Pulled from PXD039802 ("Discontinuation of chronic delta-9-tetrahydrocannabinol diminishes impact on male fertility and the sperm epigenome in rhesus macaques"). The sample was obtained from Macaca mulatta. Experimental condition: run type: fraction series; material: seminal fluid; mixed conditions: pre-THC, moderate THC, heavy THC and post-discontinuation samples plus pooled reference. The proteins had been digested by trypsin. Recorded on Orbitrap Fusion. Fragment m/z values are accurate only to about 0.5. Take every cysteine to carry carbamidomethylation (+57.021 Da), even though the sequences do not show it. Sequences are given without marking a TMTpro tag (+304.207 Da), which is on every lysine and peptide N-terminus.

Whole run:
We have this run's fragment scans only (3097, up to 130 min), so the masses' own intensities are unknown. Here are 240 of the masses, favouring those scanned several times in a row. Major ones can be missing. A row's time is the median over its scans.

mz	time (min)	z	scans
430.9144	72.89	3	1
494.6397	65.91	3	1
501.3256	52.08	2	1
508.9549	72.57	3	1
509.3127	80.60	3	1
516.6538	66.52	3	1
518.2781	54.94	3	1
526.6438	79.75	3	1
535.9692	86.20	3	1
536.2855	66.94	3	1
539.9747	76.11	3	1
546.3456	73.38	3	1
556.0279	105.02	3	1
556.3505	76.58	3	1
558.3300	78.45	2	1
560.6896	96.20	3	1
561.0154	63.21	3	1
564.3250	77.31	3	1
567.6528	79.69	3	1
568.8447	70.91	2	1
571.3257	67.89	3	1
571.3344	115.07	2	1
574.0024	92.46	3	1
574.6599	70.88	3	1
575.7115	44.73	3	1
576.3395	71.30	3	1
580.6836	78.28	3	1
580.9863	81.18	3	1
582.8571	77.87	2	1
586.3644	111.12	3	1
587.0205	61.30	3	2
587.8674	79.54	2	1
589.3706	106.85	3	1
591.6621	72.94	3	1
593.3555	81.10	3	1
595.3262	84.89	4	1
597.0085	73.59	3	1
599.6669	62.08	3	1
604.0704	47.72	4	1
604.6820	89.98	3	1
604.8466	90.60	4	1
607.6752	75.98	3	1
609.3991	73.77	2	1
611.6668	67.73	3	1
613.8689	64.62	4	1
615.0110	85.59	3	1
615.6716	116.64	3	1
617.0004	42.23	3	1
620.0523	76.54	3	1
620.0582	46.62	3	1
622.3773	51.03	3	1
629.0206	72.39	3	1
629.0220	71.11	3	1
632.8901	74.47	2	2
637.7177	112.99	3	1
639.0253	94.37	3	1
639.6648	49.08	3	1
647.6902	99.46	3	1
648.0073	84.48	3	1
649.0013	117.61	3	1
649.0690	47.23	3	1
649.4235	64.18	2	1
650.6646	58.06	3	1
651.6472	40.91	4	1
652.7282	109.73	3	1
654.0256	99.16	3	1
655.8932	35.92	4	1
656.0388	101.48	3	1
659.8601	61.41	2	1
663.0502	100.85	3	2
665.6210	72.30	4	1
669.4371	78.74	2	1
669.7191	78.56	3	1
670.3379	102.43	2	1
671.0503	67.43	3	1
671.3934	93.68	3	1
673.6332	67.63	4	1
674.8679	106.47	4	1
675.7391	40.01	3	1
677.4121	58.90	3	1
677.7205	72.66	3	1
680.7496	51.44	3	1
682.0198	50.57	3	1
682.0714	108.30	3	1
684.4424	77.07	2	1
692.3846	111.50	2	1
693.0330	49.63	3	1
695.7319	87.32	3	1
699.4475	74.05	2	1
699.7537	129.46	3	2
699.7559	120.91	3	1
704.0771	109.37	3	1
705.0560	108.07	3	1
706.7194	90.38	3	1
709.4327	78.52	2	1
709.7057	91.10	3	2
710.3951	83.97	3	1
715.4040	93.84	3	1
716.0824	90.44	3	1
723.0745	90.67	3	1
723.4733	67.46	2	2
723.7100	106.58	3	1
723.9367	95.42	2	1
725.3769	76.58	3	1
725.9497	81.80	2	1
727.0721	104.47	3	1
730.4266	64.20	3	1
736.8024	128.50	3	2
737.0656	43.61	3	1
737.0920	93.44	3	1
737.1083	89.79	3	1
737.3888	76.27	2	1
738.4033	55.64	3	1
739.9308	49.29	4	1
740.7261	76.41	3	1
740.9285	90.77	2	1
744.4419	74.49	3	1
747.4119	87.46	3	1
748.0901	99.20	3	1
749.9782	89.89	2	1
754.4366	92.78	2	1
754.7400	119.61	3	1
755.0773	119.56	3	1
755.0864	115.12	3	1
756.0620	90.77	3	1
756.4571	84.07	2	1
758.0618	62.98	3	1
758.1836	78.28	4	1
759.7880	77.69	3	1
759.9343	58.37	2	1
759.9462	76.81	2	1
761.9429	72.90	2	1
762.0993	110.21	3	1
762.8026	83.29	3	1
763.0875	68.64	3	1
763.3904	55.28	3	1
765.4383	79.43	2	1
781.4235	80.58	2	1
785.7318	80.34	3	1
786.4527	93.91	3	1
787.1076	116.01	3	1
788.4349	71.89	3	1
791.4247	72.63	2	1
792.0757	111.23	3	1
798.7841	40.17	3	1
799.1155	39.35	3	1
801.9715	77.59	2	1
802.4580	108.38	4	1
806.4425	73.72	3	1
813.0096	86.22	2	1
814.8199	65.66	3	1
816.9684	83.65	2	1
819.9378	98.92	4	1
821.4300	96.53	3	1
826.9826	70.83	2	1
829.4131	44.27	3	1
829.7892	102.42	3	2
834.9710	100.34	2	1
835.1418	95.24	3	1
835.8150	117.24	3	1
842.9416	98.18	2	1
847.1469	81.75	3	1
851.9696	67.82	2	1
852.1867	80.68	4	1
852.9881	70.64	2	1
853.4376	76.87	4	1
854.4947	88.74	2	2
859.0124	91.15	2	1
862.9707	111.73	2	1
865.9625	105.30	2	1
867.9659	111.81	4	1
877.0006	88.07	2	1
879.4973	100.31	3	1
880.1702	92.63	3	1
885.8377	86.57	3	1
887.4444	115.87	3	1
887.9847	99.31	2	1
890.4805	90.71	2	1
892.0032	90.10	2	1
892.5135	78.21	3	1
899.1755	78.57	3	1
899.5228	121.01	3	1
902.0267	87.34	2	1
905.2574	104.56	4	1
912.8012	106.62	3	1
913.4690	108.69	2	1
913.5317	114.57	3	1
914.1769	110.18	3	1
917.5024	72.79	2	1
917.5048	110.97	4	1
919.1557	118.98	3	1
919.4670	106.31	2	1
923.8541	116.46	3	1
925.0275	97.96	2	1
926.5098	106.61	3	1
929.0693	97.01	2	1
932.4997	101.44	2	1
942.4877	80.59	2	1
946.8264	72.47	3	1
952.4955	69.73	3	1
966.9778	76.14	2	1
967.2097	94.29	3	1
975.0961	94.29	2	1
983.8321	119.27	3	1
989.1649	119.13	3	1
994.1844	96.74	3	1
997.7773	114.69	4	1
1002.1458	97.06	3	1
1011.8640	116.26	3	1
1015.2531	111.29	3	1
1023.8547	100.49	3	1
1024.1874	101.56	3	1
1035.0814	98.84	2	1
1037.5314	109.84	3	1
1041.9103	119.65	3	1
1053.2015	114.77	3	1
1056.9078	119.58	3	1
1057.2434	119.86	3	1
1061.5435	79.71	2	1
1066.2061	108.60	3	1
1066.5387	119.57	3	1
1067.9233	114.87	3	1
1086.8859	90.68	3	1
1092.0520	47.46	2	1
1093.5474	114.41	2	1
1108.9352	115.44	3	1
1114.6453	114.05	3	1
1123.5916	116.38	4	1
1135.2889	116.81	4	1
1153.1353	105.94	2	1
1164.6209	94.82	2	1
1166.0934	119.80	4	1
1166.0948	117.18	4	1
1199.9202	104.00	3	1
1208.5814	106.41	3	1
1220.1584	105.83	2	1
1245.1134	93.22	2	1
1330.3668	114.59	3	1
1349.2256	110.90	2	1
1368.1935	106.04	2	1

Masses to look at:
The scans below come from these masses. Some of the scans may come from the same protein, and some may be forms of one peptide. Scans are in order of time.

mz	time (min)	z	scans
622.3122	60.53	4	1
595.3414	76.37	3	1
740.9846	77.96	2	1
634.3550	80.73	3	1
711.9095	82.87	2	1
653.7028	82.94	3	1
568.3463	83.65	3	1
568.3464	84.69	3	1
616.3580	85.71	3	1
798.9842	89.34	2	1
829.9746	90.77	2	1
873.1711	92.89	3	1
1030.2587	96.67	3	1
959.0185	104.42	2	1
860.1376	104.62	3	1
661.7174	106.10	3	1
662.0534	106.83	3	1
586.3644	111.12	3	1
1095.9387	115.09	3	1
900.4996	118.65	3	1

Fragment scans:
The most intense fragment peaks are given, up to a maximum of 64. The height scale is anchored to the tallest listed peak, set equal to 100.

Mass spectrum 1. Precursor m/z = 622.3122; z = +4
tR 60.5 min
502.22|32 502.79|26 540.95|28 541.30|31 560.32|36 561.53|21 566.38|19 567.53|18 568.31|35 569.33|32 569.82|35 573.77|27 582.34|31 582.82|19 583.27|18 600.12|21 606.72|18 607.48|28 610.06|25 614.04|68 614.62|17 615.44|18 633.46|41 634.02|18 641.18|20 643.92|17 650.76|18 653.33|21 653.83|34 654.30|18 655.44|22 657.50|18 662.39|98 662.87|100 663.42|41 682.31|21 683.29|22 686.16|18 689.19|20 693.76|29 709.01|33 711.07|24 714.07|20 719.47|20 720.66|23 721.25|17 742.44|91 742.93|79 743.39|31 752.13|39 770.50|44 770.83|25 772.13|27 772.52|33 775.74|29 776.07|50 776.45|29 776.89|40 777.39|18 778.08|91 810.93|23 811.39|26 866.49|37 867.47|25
Candidate: FNWNHCGEMAPACKR, probability 95%
Matched peaks:
607.48  y2
634.02  y8++
662.39  y9++
742.44  y10++
810.93  y11++
566.38  b2
866.49  b4
776.45  b10++
867.47  b4 isotope

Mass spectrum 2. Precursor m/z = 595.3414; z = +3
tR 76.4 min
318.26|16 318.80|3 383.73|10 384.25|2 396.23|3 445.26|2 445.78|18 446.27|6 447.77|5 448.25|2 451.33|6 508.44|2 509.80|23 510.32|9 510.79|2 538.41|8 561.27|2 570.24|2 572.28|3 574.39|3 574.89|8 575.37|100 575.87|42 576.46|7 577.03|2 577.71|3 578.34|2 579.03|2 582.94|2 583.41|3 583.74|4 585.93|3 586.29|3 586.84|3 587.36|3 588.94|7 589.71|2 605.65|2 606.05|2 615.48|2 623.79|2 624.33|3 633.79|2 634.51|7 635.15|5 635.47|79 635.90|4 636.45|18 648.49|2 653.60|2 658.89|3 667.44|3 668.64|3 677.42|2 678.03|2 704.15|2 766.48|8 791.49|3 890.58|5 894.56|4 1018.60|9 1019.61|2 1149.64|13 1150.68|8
Candidate: MLQNVQMPSK, probability 99%
Matched peaks:
451.33  y1
538.41  y2
635.47  y3
318.26  y3++
766.48  y4
383.73  y4++
894.56  y5
447.77  y5++
677.42  b3
791.49  b4
890.58  b5
445.78  b5++
1018.60  b6
509.80  b6++
1149.64  b7
575.37  b7++
667.44  b9++
1019.61  b6 isotope
1150.68  b7 isotope

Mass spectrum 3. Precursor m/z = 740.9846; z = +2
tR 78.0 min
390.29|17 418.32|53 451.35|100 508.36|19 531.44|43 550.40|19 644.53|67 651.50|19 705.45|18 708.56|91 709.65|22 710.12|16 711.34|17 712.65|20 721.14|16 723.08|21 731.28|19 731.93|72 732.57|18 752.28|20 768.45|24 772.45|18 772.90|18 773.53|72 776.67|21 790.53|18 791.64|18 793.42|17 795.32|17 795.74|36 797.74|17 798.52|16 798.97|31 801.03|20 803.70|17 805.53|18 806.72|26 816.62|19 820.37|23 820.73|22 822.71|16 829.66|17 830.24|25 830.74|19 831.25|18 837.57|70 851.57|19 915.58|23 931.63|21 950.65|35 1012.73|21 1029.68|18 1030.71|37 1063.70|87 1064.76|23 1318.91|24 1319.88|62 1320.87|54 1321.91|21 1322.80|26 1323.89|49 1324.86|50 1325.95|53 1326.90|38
Candidate: ILIEGTVK, probability 99%
Matched peaks:
451.35  y1
550.40  y2
651.50  y3
708.56  y4
837.57  y5
950.65  y6
1063.70  y7
418.32  b1
531.44  b2
644.53  b3
773.53  b4
931.63  b6
1030.71  b7
1012.73  b7-H2O
390.29  a1
731.93  parent-H2O++
709.65  y4 isotope
1064.76  y7 isotope

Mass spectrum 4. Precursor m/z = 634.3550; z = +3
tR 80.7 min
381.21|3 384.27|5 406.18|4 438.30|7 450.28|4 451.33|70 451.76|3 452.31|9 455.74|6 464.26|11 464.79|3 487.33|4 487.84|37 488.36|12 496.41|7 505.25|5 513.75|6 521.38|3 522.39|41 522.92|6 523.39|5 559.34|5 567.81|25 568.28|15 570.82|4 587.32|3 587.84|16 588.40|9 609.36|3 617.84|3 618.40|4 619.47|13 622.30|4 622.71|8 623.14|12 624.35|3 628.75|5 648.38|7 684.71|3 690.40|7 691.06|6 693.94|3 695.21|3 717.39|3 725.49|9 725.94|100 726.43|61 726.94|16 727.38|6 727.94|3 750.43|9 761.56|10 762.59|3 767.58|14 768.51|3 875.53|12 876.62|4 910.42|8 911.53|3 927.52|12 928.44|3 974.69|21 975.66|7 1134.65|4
Candidate: TELLNVCMNAK, probability 99%
Matched peaks:
451.33  y1
522.39  y2
767.58  y4
384.27  y4++
927.52  y5
464.26  y5++
570.82  y7++
648.38  b3
761.56  b4
875.53  b5
438.30  b5++
974.69  b6
487.84  b6++
1134.65  b7
567.81  b7++
690.40  b9++
725.94  b10++
750.43  y4-NH3
762.59  b4 isotope
768.51  y4 isotope
876.62  b5 isotope
928.44  y5 isotope
975.66  b6 isotope

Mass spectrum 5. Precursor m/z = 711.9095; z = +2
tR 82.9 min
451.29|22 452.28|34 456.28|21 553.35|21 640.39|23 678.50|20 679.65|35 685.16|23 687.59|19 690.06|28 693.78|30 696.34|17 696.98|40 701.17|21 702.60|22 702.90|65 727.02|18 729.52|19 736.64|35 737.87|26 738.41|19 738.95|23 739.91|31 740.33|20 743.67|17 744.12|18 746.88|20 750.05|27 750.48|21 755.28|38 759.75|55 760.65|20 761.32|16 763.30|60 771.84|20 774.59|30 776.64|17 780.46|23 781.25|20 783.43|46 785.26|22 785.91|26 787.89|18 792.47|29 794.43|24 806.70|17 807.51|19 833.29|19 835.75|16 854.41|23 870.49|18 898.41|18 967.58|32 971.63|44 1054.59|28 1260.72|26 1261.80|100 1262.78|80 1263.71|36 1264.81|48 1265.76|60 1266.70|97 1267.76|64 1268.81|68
Candidate: FTMVAISPPR, probability 90%
Matched peaks:
456.28  y4
640.39  y6
870.49  y8
971.63  y9
452.28  b1
553.35  b2
783.43  b4
854.41  b5
967.58  b6
1054.59  b7
702.90  parent-H2O++

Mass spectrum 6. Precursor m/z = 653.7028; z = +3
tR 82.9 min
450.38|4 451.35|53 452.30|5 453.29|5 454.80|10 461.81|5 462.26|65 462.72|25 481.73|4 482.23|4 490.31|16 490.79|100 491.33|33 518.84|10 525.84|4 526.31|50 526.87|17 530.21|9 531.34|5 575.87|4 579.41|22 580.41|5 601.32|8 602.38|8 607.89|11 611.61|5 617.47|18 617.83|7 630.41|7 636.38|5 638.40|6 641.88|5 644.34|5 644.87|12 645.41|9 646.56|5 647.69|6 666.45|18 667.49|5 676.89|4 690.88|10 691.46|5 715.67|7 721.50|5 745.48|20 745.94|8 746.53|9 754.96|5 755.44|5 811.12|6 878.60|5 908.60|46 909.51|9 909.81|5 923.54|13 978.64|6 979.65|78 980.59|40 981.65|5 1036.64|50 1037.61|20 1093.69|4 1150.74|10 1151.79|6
Candidate: LLDVYAGPCSQK, probability 99%
Matched peaks:
451.35  y1
579.41  y2
666.45  y3
923.54  y5
462.26  y5++
526.31  y7++
607.89  y8++
745.48  b4
908.60  b5
454.80  b5++
979.65  b6
490.31  b6++
1036.64  b7
518.84  b7++
690.88  b10++
754.96  b11++
452.30  y1 isotope
580.41  y2 isotope
667.49  y3 isotope
909.51  b5 isotope
1037.61  b7 isotope

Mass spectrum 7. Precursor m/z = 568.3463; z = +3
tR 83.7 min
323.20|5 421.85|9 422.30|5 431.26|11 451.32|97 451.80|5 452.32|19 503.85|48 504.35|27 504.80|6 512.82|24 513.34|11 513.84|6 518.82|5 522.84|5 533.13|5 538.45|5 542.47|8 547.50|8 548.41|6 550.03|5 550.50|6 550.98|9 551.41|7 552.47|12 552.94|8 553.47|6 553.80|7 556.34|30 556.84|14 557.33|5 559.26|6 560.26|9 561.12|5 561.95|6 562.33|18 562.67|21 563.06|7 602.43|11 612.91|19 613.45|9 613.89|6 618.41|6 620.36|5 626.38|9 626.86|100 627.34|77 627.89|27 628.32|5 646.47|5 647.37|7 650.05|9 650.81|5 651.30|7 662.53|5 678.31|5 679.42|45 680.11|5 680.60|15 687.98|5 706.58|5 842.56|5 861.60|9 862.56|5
Candidate: LAITGTYDLK, probability 90%
Matched peaks:
451.32  y1
679.42  y3
842.56  y4
421.85  y4++
551.41  y7++
602.43  b3
861.60  b6
431.26  b6++
512.82  b7++
626.86  b9++
503.85  b7-H2O++
562.67  parent-H2O+++
862.56  b6 isotope

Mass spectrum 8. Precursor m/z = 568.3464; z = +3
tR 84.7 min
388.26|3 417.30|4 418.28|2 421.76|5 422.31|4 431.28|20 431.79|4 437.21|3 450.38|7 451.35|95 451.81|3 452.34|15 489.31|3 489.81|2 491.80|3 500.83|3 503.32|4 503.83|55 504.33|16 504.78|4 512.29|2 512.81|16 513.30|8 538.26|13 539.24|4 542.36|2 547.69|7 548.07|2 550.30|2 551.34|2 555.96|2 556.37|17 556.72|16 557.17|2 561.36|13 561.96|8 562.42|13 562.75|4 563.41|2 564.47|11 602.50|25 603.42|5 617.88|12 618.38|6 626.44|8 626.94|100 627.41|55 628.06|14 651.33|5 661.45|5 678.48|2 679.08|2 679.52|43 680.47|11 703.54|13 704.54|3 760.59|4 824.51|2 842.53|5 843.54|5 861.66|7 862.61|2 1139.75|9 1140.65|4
The same precursor as scan 7. Recurring here: scan 7's b3, b6, b6++, b7++, b9++, y1, y3 and y4.
Candidate: LAITGTYDLK, probability 99%
Matched peaks:
451.35  y1
564.47  y2
679.52  y3
842.53  y4
500.83  y6++
602.50  b3
703.54  b4
760.59  b5
861.66  b6
431.28  b6++
512.81  b7++
1139.75  b8
626.94  b9++
661.45  y3-H2O
503.83  b7-H2O++
561.36  b8-H2O++
617.88  b9-H2O++
603.42  b3 isotope
680.47  y3 isotope
704.54  b4 isotope
862.61  b6 isotope
1140.65  b8 isotope

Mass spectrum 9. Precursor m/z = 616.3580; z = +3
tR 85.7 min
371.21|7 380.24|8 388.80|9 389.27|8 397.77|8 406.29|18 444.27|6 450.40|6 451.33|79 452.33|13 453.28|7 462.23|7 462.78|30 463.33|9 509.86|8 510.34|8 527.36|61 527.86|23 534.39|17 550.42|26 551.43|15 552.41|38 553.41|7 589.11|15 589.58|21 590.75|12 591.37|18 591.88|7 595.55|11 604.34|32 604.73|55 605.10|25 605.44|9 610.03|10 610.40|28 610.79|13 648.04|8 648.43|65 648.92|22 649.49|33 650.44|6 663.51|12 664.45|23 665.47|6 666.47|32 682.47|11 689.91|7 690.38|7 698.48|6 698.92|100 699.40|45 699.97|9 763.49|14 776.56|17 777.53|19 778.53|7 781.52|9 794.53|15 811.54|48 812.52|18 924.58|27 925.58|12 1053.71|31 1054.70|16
Candidate: VFLM[+15.9949]IEQNTK, probability 99%
Matched peaks:
451.33  y1
552.41  y2
666.47  y3
794.53  y4
397.77  y4++
462.23  y5++
664.45  b3
811.54  b4
924.58  b5
1053.71  b6
527.36  b6++
591.37  b7++
648.43  b8++
698.92  b9++
509.86  y6-H2O++
689.91  b9-H2O++
534.39  y2-H2O or b2-NH3
610.40  parent-H2O+++
452.33  y1 isotope
553.41  y2 isotope
665.47  b3 isotope
812.52  b4 isotope
925.58  b5 isotope
1054.70  b6 isotope

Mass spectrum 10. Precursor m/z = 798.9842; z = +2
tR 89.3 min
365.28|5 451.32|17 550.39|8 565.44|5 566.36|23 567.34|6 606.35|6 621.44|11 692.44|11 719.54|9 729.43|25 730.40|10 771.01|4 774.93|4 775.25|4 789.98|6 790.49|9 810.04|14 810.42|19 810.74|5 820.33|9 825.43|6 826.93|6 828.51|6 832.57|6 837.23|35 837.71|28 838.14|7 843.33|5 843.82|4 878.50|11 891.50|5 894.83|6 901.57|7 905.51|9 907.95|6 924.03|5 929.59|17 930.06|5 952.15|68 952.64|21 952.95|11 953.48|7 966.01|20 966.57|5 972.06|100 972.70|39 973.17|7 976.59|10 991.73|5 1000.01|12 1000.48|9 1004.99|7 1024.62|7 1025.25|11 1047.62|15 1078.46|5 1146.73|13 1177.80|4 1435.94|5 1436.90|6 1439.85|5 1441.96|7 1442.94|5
Candidate: DVSLWAAVK, probability 90%
Matched peaks:
451.32  y1
550.39  y2
621.44  y3
692.44  y4
878.50  y5
991.73  y6
1177.80  y8
606.35  b3
719.54  b4
905.51  b5
976.59  b6
1047.62  b7
1146.73  b8
789.98  parent-H2O++

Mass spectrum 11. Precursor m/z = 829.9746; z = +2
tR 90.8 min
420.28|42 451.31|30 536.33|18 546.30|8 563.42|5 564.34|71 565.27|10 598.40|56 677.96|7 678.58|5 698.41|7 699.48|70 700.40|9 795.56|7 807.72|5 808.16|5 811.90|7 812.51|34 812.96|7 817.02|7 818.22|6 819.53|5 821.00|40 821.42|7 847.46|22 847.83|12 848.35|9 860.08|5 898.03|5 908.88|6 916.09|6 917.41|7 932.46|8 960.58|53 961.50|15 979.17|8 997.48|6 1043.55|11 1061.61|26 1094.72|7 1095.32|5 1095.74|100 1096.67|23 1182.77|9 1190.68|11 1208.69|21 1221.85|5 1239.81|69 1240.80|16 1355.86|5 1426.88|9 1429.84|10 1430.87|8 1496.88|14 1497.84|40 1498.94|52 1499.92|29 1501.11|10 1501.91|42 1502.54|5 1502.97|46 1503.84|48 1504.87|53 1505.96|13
Candidate: DGSPWLTFK, probability 99%
Matched peaks:
451.31  y1
598.40  y2
699.48  y3
812.51  y4
1095.74  y6
1182.77  y7
1239.81  y8
420.28  b1
564.34  b3
847.46  b5
960.58  b6
1061.61  b7
1208.69  b8
795.56  y4-NH3
1221.85  y8-H2O
546.30  b3-H2O
1043.55  b7-H2O
1190.68  b8-H2O
536.33  a3
819.53  a5
932.46  a6
821.00  parent-H2O++
565.27  b3 isotope
700.40  y3 isotope
961.50  b6 isotope
1096.67  y6 isotope
1240.80  y8 isotope

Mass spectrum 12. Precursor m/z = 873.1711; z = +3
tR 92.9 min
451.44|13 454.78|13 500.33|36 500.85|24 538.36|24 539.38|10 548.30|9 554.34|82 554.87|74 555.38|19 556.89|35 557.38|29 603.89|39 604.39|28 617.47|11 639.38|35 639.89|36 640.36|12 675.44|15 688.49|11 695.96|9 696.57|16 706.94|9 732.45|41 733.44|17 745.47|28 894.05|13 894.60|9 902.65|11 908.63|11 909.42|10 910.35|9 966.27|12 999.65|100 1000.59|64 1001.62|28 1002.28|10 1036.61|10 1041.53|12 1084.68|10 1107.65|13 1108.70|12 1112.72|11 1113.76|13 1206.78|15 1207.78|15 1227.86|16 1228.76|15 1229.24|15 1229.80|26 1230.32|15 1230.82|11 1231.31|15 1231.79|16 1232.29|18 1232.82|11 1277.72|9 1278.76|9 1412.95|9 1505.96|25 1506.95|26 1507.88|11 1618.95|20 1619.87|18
Candidate: LAQAGYQAVAIDLPGLGHSK, probability 99%
Matched peaks:
451.44  y1
538.36  y2
675.44  y3
732.45  y4
902.65  y6
999.65  y7
500.33  y7++
1112.72  y8
556.89  y8++
1227.86  y9
617.47  b3
688.49  b4
745.47  b5
908.63  b6
1036.61  b7
1107.65  b8
554.34  b8++
1206.78  b9
603.89  b9++
1277.72  b10
639.38  b10++
695.96  b11++
1505.96  b12
1618.95  b13
539.38  y2 isotope
733.44  y4 isotope
1000.59  y7 isotope
1207.78  b9 isotope
1228.76  y9 isotope
1506.95  b12 isotope
1619.87  b13 isotope

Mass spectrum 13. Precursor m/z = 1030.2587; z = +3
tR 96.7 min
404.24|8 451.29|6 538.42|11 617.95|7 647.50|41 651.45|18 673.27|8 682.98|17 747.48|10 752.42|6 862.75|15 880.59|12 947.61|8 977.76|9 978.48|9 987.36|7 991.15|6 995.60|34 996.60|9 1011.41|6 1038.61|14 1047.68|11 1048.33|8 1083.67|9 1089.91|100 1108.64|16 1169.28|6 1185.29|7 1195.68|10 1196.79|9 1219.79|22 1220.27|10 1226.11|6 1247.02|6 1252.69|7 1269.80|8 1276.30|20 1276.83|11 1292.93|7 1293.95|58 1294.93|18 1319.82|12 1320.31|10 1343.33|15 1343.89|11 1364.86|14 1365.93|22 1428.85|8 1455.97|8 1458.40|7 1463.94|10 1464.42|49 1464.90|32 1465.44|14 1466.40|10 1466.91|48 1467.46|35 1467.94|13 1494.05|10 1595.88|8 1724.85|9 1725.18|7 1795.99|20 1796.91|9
Candidate: VFSNGADLSGITEEAPLKLSK, probability 99%
Matched peaks:
451.29  y1
538.42  y2
651.45  y3
1083.67  y4
1293.95  y6
647.50  y6++
1364.86  y7
1494.05  y8
747.48  y8++
862.75  y10++
947.61  y12++
991.15  y13++
1047.68  y14++
1169.28  y17++
1226.11  y18++
1269.80  y19++
1343.33  y20++
404.24  b1
752.42  b4
880.59  b6
995.60  b7
1108.64  b8
1195.68  b9
1252.69  b10
1365.93  b11
1466.91  b12
1595.88  b13
1724.85  b14
1795.99  b15
1219.79  b18++
1276.30  b19++
1319.82  b20++
978.48  b7-NH3
617.95  b10-H2O++
996.60  b7 isotope
1196.79  b9 isotope
1294.93  y6 isotope
1796.91  b15 isotope

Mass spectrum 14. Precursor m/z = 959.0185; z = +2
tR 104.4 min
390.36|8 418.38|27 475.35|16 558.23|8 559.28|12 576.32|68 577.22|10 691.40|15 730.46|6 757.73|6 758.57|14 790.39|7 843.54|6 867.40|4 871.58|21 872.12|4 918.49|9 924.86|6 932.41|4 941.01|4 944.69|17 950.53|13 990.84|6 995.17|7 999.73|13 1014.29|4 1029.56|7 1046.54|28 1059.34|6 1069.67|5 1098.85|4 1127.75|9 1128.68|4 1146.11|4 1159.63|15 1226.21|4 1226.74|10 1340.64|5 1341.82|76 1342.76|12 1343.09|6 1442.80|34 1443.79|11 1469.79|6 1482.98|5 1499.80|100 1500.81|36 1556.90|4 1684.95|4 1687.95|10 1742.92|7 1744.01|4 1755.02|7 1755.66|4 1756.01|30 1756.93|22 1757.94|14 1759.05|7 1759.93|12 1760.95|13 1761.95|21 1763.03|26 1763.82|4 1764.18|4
Candidate: LGPWIQQVDQSWR, probability 99%
Matched peaks:
576.32  y4
691.40  y5
790.39  y6
918.49  y7
1046.54  y8
1159.63  y9
1442.80  y11
1499.80  y12
418.38  b1
475.35  b2
758.57  b4
871.58  b5
999.73  b6
1127.75  b7
1226.74  b8
1341.82  b9
1469.79  b10
1556.90  b11
1742.92  b12
559.28  y4-NH3
1029.56  y8-NH3
390.36  a1
730.46  a4
843.54  a5
577.22  y4 isotope
1128.68  b7 isotope
1342.76  b9 isotope
1443.79  y11 isotope
1500.81  y12 isotope
1744.01  b12 isotope

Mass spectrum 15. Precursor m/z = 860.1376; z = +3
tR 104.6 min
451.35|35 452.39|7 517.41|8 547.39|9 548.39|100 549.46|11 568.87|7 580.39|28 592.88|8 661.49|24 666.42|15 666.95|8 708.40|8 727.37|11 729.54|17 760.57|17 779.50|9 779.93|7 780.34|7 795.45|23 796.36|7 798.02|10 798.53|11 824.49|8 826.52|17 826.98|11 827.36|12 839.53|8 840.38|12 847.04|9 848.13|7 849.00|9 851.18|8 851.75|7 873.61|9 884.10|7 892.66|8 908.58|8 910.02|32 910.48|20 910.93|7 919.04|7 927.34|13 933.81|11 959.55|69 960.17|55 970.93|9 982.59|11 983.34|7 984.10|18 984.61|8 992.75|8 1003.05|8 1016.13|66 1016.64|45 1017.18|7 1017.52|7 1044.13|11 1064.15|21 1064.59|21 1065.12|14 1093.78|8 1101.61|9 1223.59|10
Candidate: VILVGSDITFCCISQEK via the M+1 peak, probability 90%
Matched peaks:
451.35  y1
580.39  y2
708.40  y3
908.58  y5
517.41  b2
729.54  b4
873.61  b6
1101.61  b8
1064.15  b16++
592.88  b9-H2O++
666.42  b10-H2O++
826.52  b12-H2O++
795.45  y4 or y10++
452.39  y1 isotope

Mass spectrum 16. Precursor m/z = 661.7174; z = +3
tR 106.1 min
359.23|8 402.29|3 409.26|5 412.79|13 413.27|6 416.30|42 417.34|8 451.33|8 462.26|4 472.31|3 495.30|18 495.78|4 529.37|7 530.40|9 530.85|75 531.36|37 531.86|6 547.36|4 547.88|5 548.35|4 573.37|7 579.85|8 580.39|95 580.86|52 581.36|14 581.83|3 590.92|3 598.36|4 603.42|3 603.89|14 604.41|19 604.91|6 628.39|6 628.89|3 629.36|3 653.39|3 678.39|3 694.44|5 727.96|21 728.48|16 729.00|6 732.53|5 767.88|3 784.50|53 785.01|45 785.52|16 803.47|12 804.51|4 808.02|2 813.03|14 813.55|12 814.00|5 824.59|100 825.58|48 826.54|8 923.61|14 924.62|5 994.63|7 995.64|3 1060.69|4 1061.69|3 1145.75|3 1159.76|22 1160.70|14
Candidate: NALEAWAVPVVLGPSR, probability 99%
Matched peaks:
359.23  y3
416.30  y4
529.37  y5
628.39  y6
824.59  y8
412.79  y8++
923.61  y9
994.63  y10
590.92  y11++
603.42  b3
732.53  b4
803.47  b5
495.30  b6++
1060.69  b7
530.85  b7++
1159.76  b8
580.39  b8++
628.89  b9++
727.96  b11++
784.50  b12++
813.03  b13++
472.31  b2-H2O
417.34  y4 isotope
804.51  b5 isotope
825.58  y8 isotope
924.62  y9 isotope
995.64  y10 isotope
1061.69  b7 isotope
1160.70  b8 isotope

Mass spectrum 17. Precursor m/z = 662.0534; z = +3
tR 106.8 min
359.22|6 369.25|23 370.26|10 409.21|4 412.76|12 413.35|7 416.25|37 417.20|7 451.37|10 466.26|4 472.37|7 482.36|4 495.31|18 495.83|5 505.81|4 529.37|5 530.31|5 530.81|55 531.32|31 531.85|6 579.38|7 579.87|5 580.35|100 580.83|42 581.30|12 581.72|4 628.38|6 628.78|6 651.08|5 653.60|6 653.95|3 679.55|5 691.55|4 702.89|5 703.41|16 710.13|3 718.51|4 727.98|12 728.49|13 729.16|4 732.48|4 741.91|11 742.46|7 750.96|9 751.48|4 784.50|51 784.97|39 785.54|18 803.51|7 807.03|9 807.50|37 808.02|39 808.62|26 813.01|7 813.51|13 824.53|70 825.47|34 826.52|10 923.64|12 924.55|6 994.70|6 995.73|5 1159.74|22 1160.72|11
Candidate: NALEAWAVPVVLGPSR via the M+1 peak, probability 99%
Matched peaks:
359.22  y3
416.25  y4
529.37  y5
628.38  y6
824.53  y8
412.76  y8++
923.64  y9
994.70  y10
732.48  b4
803.51  b5
495.31  b6++
1159.74  b8
580.35  b8++
727.98  b11++
784.50  b12++
813.01  b13++
472.37  b2-H2O
417.20  y4 isotope
825.47  y8 isotope
924.55  y9 isotope
1160.72  b8 isotope

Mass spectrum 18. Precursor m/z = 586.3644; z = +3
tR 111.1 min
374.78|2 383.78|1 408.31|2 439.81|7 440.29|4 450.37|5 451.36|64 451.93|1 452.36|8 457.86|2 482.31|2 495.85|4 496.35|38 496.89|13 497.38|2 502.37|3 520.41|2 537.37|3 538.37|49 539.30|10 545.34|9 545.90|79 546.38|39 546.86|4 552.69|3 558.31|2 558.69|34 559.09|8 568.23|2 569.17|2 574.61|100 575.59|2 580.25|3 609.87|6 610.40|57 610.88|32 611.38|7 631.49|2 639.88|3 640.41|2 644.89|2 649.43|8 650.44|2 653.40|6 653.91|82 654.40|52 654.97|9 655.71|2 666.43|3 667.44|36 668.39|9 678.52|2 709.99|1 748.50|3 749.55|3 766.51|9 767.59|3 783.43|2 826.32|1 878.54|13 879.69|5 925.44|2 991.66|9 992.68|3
Candidate: IM[+15.9949]LAEILTTK, probability 99%
Matched peaks:
451.36  y1
653.40  y3
766.51  y4
678.52  b3
878.54  b5
439.81  b5++
991.66  b6
496.35  b6++
653.91  b9++
748.50  y4-H2O
644.89  b9-H2O++
537.37  a2
767.59  y4 isotope
992.68  b6 isotope

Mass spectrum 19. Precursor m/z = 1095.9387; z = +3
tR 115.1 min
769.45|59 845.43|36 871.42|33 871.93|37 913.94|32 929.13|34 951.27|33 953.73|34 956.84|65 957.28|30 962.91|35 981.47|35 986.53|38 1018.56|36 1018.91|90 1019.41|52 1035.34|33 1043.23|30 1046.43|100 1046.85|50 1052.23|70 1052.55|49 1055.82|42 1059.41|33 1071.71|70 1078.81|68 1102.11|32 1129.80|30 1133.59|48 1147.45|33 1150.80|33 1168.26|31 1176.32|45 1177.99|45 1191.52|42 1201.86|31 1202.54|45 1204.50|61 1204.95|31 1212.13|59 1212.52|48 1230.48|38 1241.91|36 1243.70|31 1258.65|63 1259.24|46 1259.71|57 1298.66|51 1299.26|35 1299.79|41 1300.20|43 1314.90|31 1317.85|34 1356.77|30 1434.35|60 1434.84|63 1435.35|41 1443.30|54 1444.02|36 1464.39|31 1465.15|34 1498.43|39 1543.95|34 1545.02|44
Candidate: TILQCALNRPAFFAERLYYAMK via the M+1 peak, probability 60%
Matched peaks:
871.93  y11++
845.43  b12++
1356.77  b9-H2O

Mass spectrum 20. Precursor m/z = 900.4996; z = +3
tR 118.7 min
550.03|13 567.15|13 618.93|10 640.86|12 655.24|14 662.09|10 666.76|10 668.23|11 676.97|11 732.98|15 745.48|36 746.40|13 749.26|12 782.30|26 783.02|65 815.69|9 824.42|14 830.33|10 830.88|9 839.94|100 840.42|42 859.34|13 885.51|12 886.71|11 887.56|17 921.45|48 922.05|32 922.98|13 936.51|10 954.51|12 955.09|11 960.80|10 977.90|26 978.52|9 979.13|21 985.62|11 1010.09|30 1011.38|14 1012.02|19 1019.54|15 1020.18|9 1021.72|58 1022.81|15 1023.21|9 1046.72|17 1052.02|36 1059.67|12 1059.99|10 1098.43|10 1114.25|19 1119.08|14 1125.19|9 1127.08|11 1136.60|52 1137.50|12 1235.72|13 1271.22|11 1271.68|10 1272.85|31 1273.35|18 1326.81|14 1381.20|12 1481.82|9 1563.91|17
Candidate: ELDRDTVFALVN[+0.9840]YIFFK, probability 98%
Matched peaks:
745.48  y3
1021.72  y5
1136.60  y6
1235.72  y7
1019.54  y14++
640.86  b8++
732.98  b10++
1563.91  b11
839.94  b12++
921.45  b13++
977.90  b14++
1052.02  b15++
746.40  y3 isotope
1022.81  y5 isotope
1137.50  y6 isotope

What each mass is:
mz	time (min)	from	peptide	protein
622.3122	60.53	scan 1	FNWNHCGEMAPACKR	FOLR1
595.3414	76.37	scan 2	MLQNVQMPSK	DPP4
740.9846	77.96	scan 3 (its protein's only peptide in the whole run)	ILIEGTVK	SCN4B (rests on one peptide)
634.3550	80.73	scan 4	TELLNVCMNAK	FOLR1
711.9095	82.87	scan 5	FTMVAISPPR	MGAT2
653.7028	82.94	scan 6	LLDVYAGPCSQK	DPP4
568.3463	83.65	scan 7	LAITGTYDLK	SERPINA1
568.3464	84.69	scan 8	LAITGTYDLK	SERPINA1
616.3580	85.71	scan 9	VFLM[+15.9949]IEQNTK	SERPINA1
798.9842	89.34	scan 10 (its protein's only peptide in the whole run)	DVSLWAAVK	C1GALT1C1 (rests on one peptide)
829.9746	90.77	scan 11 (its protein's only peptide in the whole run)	DGSPWLTFK	PATE1 (rests on one peptide)
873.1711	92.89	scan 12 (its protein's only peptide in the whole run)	LAQAGYQAVAIDLPGLGHSK	ABHD14B (rests on one peptide)
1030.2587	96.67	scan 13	VFSNGADLSGITEEAPLKLSK	SERPINA1
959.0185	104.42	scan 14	LGPWIQQVDQSWR	FOLR1
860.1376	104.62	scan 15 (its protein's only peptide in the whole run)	VILVGSDITFCCISQEK via the M+1 peak	Leukemia inhibitory factor receptor (G7MV44) (rests on one peptide)
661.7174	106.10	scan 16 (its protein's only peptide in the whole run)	NALEAWAVPVVLGPSR	FUT5rh (rests on one peptide)
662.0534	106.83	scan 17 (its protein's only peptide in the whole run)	NALEAWAVPVVLGPSR via the M+1 peak	FUT5rh (rests on one peptide)
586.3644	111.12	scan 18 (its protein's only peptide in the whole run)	IM[+15.9949]LAEILTTK	SNX25 (rests on one peptide)
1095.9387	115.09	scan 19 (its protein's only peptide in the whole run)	TILQCALNRPAFFAERLYYAMK via the M+1 peak (uncertain)	Annexin (G7N262), if the peptide is right (rests on one peptide)
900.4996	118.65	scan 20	ELDRDTVFALVN[+0.9840]YIFFK	SERPINA1

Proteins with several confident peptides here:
- Scans 1, 4 and 14: 3 peptides of Folate receptor alpha (FOLR1, F7BP60). These scans cover residues 31-41, 84-98 and 113-125 of its 257 residues.
- Scans 2 and 6: 2 peptides of Dipeptidyl peptidase 4 (DPP4, F6VRB0). These scans cover residues 503-512 and 543-554 of its 766 residues.
- Scans 7, 8, 9, 13 and 20: 4 peptides of Alpha-1-antitrypsin (SERPINA1, F6U0C8). These scans cover residues 239-255, 355-364, 375-395 and 435-444 of its 458 residues.